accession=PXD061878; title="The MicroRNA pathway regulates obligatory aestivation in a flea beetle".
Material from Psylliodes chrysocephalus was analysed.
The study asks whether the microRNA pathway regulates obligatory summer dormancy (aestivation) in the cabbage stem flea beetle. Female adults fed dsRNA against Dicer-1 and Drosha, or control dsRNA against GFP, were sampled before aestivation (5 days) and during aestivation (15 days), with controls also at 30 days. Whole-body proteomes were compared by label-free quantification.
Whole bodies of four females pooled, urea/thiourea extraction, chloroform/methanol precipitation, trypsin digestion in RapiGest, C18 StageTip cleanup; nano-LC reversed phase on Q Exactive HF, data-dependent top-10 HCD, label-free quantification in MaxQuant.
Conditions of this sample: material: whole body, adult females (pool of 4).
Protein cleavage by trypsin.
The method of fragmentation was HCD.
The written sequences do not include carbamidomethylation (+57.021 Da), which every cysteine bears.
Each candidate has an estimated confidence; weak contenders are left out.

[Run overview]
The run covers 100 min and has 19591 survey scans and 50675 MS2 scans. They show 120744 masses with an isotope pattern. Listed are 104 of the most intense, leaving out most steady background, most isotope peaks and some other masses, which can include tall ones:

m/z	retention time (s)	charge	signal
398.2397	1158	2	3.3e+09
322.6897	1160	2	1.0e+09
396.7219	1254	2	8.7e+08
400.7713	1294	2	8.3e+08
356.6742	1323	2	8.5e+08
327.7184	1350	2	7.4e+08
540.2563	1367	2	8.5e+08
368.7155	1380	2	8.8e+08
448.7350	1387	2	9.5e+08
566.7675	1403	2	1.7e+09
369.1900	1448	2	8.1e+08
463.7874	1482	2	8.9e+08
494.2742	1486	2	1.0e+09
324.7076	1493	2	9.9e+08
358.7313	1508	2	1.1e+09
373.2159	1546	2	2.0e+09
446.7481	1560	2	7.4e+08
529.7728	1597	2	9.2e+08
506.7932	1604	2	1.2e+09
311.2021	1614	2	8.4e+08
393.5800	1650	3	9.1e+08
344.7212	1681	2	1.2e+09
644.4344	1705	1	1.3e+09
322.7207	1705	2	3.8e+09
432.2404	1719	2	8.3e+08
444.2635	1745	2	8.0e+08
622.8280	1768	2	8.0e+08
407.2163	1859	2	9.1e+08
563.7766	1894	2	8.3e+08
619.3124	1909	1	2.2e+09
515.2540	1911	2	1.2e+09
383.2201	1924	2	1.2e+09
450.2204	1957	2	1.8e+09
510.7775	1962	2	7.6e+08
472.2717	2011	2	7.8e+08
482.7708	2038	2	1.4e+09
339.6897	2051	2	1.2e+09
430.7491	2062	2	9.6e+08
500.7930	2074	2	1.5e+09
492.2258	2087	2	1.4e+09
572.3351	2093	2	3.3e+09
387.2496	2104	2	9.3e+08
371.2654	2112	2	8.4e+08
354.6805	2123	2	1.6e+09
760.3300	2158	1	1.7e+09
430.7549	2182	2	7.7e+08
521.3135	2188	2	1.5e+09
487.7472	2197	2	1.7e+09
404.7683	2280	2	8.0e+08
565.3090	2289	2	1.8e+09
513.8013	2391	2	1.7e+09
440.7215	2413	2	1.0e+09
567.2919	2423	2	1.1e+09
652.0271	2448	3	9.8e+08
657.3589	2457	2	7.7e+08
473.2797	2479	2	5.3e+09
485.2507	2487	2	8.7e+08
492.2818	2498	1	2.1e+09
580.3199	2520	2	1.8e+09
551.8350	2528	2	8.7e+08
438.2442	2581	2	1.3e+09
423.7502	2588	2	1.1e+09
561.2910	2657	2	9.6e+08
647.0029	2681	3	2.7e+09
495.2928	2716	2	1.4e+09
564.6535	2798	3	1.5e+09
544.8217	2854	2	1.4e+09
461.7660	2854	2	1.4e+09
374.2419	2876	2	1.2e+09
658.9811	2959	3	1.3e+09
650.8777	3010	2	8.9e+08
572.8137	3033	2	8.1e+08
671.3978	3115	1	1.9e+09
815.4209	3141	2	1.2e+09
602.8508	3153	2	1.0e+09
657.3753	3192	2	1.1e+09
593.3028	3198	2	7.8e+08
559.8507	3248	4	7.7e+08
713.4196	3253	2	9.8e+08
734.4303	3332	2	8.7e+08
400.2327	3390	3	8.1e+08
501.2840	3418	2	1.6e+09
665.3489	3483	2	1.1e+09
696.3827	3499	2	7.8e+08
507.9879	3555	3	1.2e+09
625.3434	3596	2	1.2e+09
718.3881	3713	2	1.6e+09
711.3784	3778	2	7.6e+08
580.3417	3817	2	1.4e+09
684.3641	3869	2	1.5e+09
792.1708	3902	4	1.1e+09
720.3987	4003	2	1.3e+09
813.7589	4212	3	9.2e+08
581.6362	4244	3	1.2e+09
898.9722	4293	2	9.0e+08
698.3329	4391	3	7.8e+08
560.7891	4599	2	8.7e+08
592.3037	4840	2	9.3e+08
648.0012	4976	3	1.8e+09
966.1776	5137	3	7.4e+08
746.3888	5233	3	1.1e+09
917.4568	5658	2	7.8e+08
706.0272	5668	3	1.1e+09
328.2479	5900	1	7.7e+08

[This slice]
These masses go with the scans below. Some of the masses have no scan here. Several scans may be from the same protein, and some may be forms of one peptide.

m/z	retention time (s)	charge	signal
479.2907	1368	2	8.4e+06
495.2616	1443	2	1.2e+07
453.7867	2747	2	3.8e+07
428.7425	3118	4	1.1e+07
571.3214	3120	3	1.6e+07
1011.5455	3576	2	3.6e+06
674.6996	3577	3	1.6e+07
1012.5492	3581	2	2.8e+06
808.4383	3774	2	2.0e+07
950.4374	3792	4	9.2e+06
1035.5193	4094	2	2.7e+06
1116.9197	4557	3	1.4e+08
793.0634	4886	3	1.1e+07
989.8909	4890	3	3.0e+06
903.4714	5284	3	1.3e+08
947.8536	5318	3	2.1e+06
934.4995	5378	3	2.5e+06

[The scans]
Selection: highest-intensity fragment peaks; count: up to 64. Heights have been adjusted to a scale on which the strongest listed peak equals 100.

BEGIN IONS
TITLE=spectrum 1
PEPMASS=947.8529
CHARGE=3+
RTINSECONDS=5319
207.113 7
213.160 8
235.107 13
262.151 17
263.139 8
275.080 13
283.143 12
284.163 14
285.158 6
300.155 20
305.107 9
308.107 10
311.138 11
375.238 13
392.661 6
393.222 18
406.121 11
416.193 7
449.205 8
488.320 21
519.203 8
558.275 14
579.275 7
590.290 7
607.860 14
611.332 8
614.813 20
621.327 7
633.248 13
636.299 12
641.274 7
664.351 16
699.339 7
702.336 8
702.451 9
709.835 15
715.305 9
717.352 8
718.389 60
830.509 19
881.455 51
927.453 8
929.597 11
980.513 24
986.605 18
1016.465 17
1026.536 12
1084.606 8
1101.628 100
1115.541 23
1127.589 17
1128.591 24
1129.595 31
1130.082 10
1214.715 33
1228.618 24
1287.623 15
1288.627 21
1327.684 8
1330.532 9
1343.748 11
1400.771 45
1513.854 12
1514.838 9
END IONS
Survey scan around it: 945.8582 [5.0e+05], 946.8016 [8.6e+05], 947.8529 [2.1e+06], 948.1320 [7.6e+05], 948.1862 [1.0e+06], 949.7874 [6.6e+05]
Explained peaks:
- y2+ +SR, 262.15
- y3+ +L, 375.24
- y4+ +L, 488.32
- y6+ +TI, 702.45
- y7+ +Q, 830.51
- y9+ +GV, 986.61
- y10+ +N[Deamidated], 1101.63
- y11+ +I, 1214.72
- y11++, 607.86
- y12+ +E, 1343.75
- y13+ +G, 1400.77
- y14+ +L, 1513.85
- b7+, 717.35
- b10+ +PSD, 1016.47
- b11+ +V, 1115.54
- b12+ +L, 1228.62
- b13+ +V, 1327.68
- y10-NH3+, 1084.61
- b3-H2O+, 284.16
- b7-H2O+, 699.34
- VL internal, 213.16
- GVQ internal, 285.16
- TTP internal, 300.16
- PFGN internal, 416.19
Top candidate: VTTPFGNPSDVLVLGEIN[Deamidated]GVQTILLSR at M+1
Assignment confidence: 90%
From: S-methyl-5'-thioadenosine phosphorylase (PSYICH_LOCUS4001, A0A9P0CIG5)

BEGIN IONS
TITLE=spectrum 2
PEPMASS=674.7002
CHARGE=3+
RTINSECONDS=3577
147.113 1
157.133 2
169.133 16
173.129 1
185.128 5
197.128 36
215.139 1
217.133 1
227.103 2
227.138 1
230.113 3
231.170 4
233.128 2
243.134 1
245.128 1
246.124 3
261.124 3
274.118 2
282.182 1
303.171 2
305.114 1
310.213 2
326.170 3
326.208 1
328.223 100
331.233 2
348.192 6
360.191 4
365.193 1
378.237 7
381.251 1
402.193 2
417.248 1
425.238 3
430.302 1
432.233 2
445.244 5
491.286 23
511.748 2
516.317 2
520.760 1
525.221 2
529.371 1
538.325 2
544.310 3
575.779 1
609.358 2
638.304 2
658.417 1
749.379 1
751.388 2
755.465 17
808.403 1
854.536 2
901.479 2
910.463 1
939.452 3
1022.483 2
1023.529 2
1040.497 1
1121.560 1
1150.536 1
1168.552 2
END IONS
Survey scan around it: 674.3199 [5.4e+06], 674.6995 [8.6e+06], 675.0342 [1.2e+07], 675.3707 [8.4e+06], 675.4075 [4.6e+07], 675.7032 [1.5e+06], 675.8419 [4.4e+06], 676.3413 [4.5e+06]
Explained peaks:
- y1+ +K, 147.11
- y3+ +LA, 331.23
- y4+ +V, 430.30
- y5+ +V, 529.37
- y6+ +E, 658.42
- y7+ +P, 755.47
- y7++, 378.24
- y8+ +V, 854.54
- b2+ +SW, 274.12
- b5+ +GGH, 525.22
- b6+ +I, 638.30
- b7+ +I, 751.39
- b8+ +G, 808.40
- b9+ +M, 939.45
- b10+ +T, 1040.50
- b11+ +Q, 1168.55
- b10-H2O+, 1022.48
- b10-H2O++, 511.75
- b11-H2O+, 1150.54
- b11-H2O++, 575.78
- a2+, 246.12
Top candidate: SWGGHIIGMTQVPEVVLAK
Assignment confidence: 99%
From: S-methyl-5'-thioadenosine phosphorylase (PSYICH_LOCUS4001, A0A9P0CIG5)

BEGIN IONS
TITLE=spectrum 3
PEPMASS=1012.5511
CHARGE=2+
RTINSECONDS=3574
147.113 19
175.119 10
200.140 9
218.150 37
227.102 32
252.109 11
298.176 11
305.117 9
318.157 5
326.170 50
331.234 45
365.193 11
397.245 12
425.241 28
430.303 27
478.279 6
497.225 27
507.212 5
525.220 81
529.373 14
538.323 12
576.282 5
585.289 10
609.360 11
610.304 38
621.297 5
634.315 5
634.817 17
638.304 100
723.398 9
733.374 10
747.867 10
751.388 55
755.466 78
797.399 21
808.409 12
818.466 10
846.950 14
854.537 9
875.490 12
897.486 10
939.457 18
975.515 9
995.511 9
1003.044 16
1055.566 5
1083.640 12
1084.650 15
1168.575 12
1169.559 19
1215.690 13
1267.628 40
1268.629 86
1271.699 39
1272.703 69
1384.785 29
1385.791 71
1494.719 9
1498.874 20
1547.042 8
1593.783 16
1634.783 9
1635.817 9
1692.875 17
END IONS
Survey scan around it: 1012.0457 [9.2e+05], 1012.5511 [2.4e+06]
Explained peaks:
- y1+ +K, 147.11
- y2+ +A, 218.15
- y3+ +L, 331.23
- y4+ +V, 430.30
- y5+ +V, 529.37
- y7+ +PE, 755.47
- y8+ +V, 854.54
- y10+ +TQ, 1083.64
- y12+ +GM, 1271.70
- y13+ +I, 1384.79
- b5+, 525.22
- b6+ +I, 638.30
- b7+ +I, 751.39
- b8+ +G, 808.41
- b9+ +M, 939.46
- b12+ +TQV, 1267.63
- b12++, 634.32
- y2-H2O+, 200.14
- b5-H2O+, 507.21
- b7-H2O+, 733.37
- a5+, 497.23
- a7+, 723.40
- PE internal, 227.10
- GGH internal, 252.11
- VPE internal, 326.17
- GGHI internal, 365.19
- VPEV internal, 425.24
- PEVVL internal, 538.32
- PEVVLA internal, 609.36
- b12++ isotope, 634.82
- y10+ isotope, 1084.65
- b12+ isotope, 1268.63
- y12+ isotope, 1272.70
- y13+ isotope, 1385.79
Top candidate: SWGGHIIGMTQVPEVVLAK at M+2
Assignment confidence: 98%
From: S-methyl-5'-thioadenosine phosphorylase (PSYICH_LOCUS4001, A0A9P0CIG5)

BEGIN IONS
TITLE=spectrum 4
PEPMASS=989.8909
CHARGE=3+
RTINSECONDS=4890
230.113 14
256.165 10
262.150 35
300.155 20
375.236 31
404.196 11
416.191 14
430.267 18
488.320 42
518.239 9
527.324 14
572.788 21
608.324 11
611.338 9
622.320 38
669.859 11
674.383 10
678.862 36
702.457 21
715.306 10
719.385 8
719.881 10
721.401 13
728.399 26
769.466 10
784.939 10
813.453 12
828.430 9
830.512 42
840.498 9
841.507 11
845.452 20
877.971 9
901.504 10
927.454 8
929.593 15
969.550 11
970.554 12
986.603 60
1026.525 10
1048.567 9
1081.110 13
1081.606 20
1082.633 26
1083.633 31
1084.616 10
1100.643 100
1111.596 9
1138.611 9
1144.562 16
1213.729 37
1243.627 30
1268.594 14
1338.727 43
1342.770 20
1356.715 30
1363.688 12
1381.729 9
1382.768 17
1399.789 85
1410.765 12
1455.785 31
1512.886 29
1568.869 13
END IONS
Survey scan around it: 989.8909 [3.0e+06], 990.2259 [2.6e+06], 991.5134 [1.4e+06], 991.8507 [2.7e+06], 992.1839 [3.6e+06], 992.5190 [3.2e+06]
Explained peaks:
- y2+ +SR, 262.15
- y3+ +L, 375.24
- y4+ +L, 488.32
- y6+ +TI, 702.46
- y7+ +Q, 830.51
- y9+ +GV, 986.60
- y10+ +N, 1100.64
- y11+ +I, 1213.73
- y12+ +E, 1342.77
- y13+ +G, 1399.79
- y14+ +L, 1512.89
- b4+, 430.27
- b5+ +P, 527.32
- b6+ +F, 674.38
- b8+ +GN, 845.45
- b11+ +PSD, 1144.56
- b11++, 572.79
- b12+ +V, 1243.63
- b12++, 622.32
- b13+ +L, 1356.72
- b13++, 678.86
- b14+ +V, 1455.79
- b14++, 728.40
- b15+ +L, 1568.87
- b15++, 784.94
- b16++ +G, 813.45
- b17++ +E, 877.97
- y10-H2O+, 1082.63
- y13-NH3+, 1382.77
- b8-NH3+, 828.43
- b13-H2O++, 669.86
- b14-H2O++, 719.39
- b14-NH3++, 719.88
- QT internal, 230.11
- TTP internal, 300.16
- PFGN internal, 416.19
- PSDVLV internal, 611.34
- y10-H2O+ isotope, 1083.63
Top candidate: KVTTPFGNPSDVLVLGEINGVQTILLSR
Assignment confidence: 99%
From: S-methyl-5'-thioadenosine phosphorylase (PSYICH_LOCUS4001, A0A9P0CIG5)

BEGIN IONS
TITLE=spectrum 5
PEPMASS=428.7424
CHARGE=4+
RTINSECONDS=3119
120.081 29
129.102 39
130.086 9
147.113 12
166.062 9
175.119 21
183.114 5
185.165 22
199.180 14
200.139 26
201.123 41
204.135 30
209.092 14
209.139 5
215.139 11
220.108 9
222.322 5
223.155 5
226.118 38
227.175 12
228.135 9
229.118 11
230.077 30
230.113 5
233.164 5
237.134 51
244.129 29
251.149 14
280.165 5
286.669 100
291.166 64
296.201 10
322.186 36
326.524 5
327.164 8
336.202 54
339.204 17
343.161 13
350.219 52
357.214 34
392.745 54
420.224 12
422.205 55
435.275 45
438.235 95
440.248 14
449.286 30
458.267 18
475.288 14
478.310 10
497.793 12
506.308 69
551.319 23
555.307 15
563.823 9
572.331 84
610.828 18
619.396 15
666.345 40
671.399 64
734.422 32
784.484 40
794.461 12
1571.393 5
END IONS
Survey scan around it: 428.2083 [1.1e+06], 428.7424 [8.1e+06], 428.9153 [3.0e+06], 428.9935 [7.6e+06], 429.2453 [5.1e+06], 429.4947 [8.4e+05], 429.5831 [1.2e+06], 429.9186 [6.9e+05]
Explained peaks:
- y1+ +R, 175.12
- y2+ +F, 322.19
- y3+ +I, 435.28
- y4+ +H, 572.33
- y4++, 286.67
- y5+ +V, 671.40
- y5++, 336.20
- y6+ +L, 784.48
- y6++, 392.75
- y7++ +I, 449.29
- y8++ +N, 506.31
- y9++ +D, 563.82
- b2+ +DK, 244.13
- b3+ +I, 357.21
- y4-NH3+, 555.31
- y8-NH3++, 497.79
- b2-H2O+, 226.12
- b3-H2O+, 339.20
- b4-H2O+, 440.25
- IL-CO internal, 199.18
- NI-CO internal, 200.14
- IT internal, 215.14
- HI-CO internal, 223.16
- IL internal, 227.18
- NI internal, 228.14
- DN internal, 230.08
- TQ internal, 230.11
- HI internal, 251.15
- DNI internal, 343.16
- Imm-F, 120.08
Top candidate: DKITQDNILVHIFR
Assignment confidence: 99%
From: Uncharacterized protein (PSYICH_LOCUS2143, A0A9P0CI49)
Further peaks fit a co-eluting peptide: VHLVGIDIFSGK (3+, m/z 428.91): y1+ 147.11, y2+ 204.14, b2+ 237.13, y3+ 291.17, b3+ 350.22, y4+ 438.24, y5+ 551.32, b6+ 619.40, y6+ 666.35, b7+ 734.42

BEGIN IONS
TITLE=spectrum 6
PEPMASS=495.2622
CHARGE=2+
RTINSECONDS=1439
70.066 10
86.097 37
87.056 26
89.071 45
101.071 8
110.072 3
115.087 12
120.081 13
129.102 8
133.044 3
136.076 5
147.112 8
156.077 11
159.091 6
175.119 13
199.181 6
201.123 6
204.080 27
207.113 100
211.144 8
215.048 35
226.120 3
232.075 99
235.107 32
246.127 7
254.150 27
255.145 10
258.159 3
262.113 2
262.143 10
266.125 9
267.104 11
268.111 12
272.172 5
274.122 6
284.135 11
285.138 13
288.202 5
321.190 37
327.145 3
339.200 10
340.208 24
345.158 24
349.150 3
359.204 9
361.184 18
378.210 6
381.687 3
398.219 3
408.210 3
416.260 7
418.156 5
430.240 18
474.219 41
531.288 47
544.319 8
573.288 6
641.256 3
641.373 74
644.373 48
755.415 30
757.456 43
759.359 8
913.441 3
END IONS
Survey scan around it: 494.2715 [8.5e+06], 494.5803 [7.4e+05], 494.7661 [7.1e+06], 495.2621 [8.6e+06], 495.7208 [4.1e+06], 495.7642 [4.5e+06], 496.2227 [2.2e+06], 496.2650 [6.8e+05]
Explained peaks:
- y1+ +R, 175.12
- y2+ +L, 288.20
- y3+ +Q, 416.26
- y4+ +Q, 544.32
- y5+ +P, 641.37
- y5++, 321.19
- y6+ +N, 755.42
- y6++, 378.21
- b2+ +SF, 235.11
- b3+ +N, 349.15
- a2+, 207.11
- Imm-P, 70.07
- Imm-L/I, 86.10
- Imm-N, 87.06
- Imm-Q, 101.07
- Imm-F, 120.08
Top candidate: SFNPQQLR
Assignment confidence: 99%
From: Uncharacterized protein (PSYICH_LOCUS2143, A0A9P0CI49)

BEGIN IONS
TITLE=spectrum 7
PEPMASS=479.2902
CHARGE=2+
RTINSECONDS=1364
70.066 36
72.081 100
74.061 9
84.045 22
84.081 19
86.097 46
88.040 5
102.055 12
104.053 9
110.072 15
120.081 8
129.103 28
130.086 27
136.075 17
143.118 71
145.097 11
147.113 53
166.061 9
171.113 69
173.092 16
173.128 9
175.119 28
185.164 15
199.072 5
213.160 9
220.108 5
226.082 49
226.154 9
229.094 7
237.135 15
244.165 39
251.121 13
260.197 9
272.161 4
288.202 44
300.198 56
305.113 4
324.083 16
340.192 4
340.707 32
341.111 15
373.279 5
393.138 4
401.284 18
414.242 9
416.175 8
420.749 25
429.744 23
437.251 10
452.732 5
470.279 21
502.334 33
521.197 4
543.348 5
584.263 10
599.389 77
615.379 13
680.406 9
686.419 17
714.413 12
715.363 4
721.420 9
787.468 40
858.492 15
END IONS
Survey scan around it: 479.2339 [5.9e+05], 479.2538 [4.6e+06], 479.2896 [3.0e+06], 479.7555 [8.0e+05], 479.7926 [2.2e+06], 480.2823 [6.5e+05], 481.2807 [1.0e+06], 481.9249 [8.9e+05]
Explained peaks:
- y1+ +K, 147.11
- y2+ +L, 260.20
- y3+ +L, 373.28
- y5+ +NQ, 615.38
- y6+ +A, 686.42
- y7+ +T, 787.47
- b2+ +VA, 171.11
- b3+ +T, 272.16
- y1-H2O+, 129.10
- y1-NH3+, 130.09
- y8-H2O++, 420.75
- a2+, 143.12
- a3+, 244.17
- precursor-H2O++, 470.28
- AT-CO internal, 145.10
- AT internal, 173.09
- Imm-V, 72.08
- Imm-T, 74.06
- Imm-Q-NH3, 84.05
- Imm-K-NH3, 84.08
- Imm-L/I, 86.10
Top candidate: VATANQLLK
Assignment confidence: 99%
From: Proteasome subunit beta (PSYICH_LOCUS5564, A0A9P0CUK0)
Further peaks fit a co-eluting peptide: MFHSVIPK (2+, m/z 479.76): b3+ 416.18, y5+ 543.35, y6+ 680.41, b6+ 715.36

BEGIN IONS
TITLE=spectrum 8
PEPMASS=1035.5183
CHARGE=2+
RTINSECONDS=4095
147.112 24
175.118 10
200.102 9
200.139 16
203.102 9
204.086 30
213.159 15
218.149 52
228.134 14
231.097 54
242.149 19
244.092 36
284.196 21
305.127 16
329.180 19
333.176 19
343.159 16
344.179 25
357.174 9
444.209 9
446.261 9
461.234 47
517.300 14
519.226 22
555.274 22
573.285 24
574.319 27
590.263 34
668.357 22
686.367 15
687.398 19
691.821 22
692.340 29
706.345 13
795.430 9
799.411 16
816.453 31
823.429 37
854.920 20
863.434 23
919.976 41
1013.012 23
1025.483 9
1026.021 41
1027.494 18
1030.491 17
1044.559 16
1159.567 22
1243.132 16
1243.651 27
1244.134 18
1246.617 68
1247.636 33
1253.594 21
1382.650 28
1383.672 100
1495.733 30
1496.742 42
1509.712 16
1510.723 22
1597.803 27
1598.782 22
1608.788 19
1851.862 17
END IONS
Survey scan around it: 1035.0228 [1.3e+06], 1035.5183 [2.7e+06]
Explained peaks: none made
Top candidate: unassigned

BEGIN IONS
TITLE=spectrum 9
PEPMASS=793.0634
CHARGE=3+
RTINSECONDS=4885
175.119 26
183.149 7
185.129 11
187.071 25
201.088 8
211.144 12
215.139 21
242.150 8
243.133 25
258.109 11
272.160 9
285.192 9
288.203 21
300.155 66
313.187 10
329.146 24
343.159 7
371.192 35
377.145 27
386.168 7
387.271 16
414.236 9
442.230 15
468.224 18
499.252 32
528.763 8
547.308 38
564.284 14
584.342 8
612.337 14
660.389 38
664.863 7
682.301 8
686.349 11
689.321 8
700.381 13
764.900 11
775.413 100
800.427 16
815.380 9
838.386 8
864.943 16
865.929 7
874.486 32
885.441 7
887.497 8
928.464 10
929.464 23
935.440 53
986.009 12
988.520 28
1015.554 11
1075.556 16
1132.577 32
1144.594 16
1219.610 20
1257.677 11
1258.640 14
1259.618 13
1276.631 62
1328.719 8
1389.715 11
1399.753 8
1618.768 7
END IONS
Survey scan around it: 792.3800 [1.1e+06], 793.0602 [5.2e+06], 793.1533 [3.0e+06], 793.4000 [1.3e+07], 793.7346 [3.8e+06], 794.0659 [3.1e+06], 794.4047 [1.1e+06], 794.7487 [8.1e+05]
Explained peaks:
- y1+ +R, 175.12
- y2+ +I, 288.20
- y3+ +V, 387.27
- y5+ +IC, 660.39
- y6+ +D, 775.41
- y7+ +V, 874.49
- y8+ +N, 988.52
- y9+ +S, 1075.56
- y10+ +G, 1132.58
- y11+ +S, 1219.61
- y12+ +G, 1276.63
- y13+ +L, 1389.72
- b2+ +DA, 187.07
- b3+ +I, 300.16
- b4+ +A, 371.19
- b5+ +A, 442.23
- b6+ +G, 499.25
- b7+ +I, 612.34
- y13-H2O++, 686.35
- a3+, 272.16
- a5+, 414.24
- a7+, 584.34
- AI internal, 185.13
- AGI internal, 242.15
- IAAG internal, 313.19
- NVD internal, 329.15
- NDL internal, 343.16
- FND internal, 377.15
Top candidate: DAIAAGIFNDLGSGSNVDICVIR
Assignment confidence: 99%
From: Proteasome subunit beta (PSYICH_LOCUS5564, A0A9P0CUK0)

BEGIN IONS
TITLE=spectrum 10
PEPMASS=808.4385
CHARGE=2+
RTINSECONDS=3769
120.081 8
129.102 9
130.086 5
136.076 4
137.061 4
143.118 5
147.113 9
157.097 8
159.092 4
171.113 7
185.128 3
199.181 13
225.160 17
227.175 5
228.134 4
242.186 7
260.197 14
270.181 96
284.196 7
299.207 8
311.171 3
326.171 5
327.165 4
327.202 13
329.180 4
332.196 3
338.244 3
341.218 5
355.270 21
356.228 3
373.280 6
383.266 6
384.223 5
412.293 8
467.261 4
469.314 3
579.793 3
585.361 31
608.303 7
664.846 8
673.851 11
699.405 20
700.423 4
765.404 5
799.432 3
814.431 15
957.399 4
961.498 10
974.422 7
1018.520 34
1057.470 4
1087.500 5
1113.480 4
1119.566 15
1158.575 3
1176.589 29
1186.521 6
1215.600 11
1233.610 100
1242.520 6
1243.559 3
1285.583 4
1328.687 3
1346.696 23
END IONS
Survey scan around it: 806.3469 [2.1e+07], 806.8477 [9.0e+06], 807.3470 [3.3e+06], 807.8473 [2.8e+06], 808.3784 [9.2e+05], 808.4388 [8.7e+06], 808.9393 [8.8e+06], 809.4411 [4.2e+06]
Explained peaks:
- y1+ +K, 147.11
- y2+ +L, 260.20
- y3+ +I, 373.28
- y5+ +PD, 585.36
- y6+ +N, 699.41
- y7+ +D, 814.43
- y8+ +F, 961.50
- y9+ +G, 1018.52
- y10+ +T, 1119.57
- y11+ +G, 1176.59
- y12+ +G, 1233.61
- y13+ +I, 1346.70
- y13++, 673.85
- b2+ +VG, 157.10
- b3+ +I, 270.18
- b4+ +I, 383.27
- y1-NH3+, 130.09
- y3-H2O+, 355.27
- y11-H2O+, 1158.58
- y11-H2O++, 579.79
- y12-H2O+, 1215.60
- y12-H2O++, 608.30
- y13-H2O+, 1328.69
- y13-H2O++, 664.85
- a2+, 129.10
- a3+, 242.19
- precursor-H2O++, 799.43
- GI-CO internal, 143.12
- GI internal, 171.11
- II-CO internal, 199.18
- II internal, 227.18
- IGG internal, 228.13
- GII internal, 284.20
- PDI internal, 326.17
- IGGT internal, 329.18
- GIIG internal, 341.22
- Imm-F, 120.08
Top candidate: VGIIGGTGFDNPDILK
Assignment confidence: 99%
From: S-methyl-5'-thioadenosine phosphorylase (PSYICH_LOCUS4001, A0A9P0CIG5)

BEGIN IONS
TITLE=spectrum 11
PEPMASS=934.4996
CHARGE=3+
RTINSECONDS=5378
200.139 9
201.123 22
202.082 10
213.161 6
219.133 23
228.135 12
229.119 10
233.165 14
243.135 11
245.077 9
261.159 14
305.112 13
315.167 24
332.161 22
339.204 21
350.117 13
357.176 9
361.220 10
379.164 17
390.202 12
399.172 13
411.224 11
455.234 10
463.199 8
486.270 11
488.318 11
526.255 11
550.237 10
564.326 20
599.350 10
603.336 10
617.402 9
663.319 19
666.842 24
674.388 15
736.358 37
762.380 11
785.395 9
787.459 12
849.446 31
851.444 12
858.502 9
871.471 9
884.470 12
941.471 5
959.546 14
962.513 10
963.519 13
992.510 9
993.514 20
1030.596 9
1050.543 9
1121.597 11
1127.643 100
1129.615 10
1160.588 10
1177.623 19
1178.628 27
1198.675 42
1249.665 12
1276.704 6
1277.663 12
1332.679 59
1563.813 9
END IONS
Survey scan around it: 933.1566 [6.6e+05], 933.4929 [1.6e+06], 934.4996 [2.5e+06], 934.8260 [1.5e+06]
Explained peaks: none made
Top candidate: no reliable match

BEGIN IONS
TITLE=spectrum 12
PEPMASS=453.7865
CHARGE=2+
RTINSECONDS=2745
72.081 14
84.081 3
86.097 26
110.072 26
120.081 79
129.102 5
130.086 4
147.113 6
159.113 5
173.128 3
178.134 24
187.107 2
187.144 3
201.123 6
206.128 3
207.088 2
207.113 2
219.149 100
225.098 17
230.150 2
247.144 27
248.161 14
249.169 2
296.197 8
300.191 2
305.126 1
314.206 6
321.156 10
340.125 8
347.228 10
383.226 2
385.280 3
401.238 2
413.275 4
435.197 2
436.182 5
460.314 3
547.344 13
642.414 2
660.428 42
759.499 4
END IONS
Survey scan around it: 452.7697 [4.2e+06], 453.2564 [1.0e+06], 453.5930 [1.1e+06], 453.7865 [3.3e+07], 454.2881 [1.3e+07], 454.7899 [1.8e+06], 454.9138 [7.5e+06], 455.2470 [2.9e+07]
Explained peaks:
- y1+ +K, 147.11
- y2+ +T, 248.16
- y3+ +V, 347.23
- y4+ +I, 460.31
- y5+ +S, 547.34
- y6+ +L, 660.43
- y7+ +V, 759.50
- b2+ +FV, 247.14
- y1-H2O+, 129.10
- y1-NH3+, 130.09
- y2-H2O+, 230.15
- y6-H2O+, 642.41
- a2+, 219.15
- LS-CO internal, 173.13
- LS internal, 201.12
- LSI-H2O internal, 296.20
- VLS internal, 300.19
- LSI internal, 314.21
- SIVT internal, 401.24
- VLSI internal, 413.28
- Imm-V, 72.08
- Imm-K-NH3, 84.08
- Imm-L/I, 86.10
- Imm-F, 120.08
Top candidate: FVLSIVTK
Assignment confidence: 99%
From: S-methyl-5'-thioadenosine phosphorylase (PSYICH_LOCUS4001, A0A9P0CIG5)

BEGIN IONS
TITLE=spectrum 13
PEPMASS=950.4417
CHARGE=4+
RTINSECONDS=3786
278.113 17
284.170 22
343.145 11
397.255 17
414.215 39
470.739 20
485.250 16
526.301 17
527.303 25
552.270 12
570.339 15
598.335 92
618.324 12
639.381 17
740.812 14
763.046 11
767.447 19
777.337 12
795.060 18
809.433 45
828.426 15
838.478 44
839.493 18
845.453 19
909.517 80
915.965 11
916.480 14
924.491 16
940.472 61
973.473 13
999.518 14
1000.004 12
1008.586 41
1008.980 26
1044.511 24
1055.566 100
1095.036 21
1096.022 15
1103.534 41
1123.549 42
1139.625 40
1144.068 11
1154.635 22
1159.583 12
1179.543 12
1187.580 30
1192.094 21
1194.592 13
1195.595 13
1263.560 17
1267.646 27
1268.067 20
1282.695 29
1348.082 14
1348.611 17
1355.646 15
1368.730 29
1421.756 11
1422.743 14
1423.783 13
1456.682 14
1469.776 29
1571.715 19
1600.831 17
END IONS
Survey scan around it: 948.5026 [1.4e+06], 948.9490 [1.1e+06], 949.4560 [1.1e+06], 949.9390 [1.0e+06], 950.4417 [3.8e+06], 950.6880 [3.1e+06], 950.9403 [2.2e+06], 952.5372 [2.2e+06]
Explained peaks:
- y2+ +HK, 284.17
- y3+ +L, 397.26
- y4+ +E, 526.30
- y5+ +L, 639.38
- y6+ +Q, 767.45
- y7+ +A, 838.48
- y8+ +A, 909.52
- y9+ +V, 1008.59
- y10+ +M, 1139.63
- y12+ +TQ, 1368.73
- y13+ +T, 1469.78
- y14+ +M, 1600.83
- y16++ +TE, 915.97
- y17++ +D, 973.47
- y18++ +A, 1008.98
- y19++ +A, 1044.51
- y20++ +T, 1095.04
- y21++ +G, 1123.55
- y23++ +GA, 1187.58
- b3+ +IHY, 414.22
- b4+ +L, 527.30
- b5+ +A, 598.34
- b7+ +PN, 809.43
- b8+ +M, 940.47
- b8++, 470.74
- b9+ +Y, 1103.53
- b9++, 552.27
- b10+ +C, 1263.56
- b12++ +CG, 740.81
- a5+, 570.34
- PNM internal, 343.15
- HYLA internal, 485.25
Top candidate: IHYLAPNMYCCGAGTAADTEMTTQMVAAQLELHK at M+2
Assignment confidence: 99%
From: Proteasome subunit beta (PSYICH_LOCUS5564, A0A9P0CUK0)

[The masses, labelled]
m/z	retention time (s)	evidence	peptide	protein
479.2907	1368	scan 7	VATANQLLK	Proteasome subunit beta (A0A9P0CUK0)
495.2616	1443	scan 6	SFNPQQLR	Uncharacterized protein (A0A9P0CI49)
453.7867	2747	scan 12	FVLSIVTK	S-methyl-5'-thioadenosine phosphorylase (A0A9P0CIG5)
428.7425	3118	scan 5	DKITQDNILVHIFR	Uncharacterized protein (A0A9P0CI49)
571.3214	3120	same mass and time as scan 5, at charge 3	DKITQDNILVHIFR	Uncharacterized protein (A0A9P0CI49)
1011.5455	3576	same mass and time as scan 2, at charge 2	SWGGHIIGMTQVPEVVLAK	S-methyl-5'-thioadenosine phosphorylase (A0A9P0CIG5)
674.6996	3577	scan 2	SWGGHIIGMTQVPEVVLAK	S-methyl-5'-thioadenosine phosphorylase (A0A9P0CIG5)
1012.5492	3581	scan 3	SWGGHIIGMTQVPEVVLAK at M+2	S-methyl-5'-thioadenosine phosphorylase (A0A9P0CIG5)
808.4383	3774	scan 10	VGIIGGTGFDNPDILK	S-methyl-5'-thioadenosine phosphorylase (A0A9P0CIG5)
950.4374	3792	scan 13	IHYLAPNMYCCGAGTAADTEMTTQMVAAQLELHK at M+2	Proteasome subunit beta (A0A9P0CUK0)
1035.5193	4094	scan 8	no label	-
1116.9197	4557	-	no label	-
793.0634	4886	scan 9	DAIAAGIFNDLGSGSNVDICVIR	Proteasome subunit beta (A0A9P0CUK0)
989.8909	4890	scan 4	KVTTPFGNPSDVLVLGEINGVQTILLSR	S-methyl-5'-thioadenosine phosphorylase (A0A9P0CIG5)
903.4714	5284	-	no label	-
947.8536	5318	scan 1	VTTPFGNPSDVLVLGEIN[Deamidated]GVQTILLSR at M+1	S-methyl-5'-thioadenosine phosphorylase (A0A9P0CIG5)
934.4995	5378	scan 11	no label	-

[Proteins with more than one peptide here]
- Scans 1, 2, 3, 4, 10 and 12: 5 peptides of S-methyl-5'-thioadenosine phosphorylase (PSYICH_LOCUS4001, A0A9P0CIG5). These scans cover residues 7-22, 28-55, 183-201 and 245-252 of its 277 residues.
- Scans 5 and 6: 2 peptides of Uncharacterized protein (PSYICH_LOCUS2143, A0A9P0CI49). These scans cover residues 95-108 and 301-308 of its 372 residues.
- Scans 7, 9 and 13: 3 peptides of Proteasome subunit beta (PSYICH_LOCUS5564, A0A9P0CUK0). These scans cover residues 73-106, 115-123 and 196-218 of its 274 residues.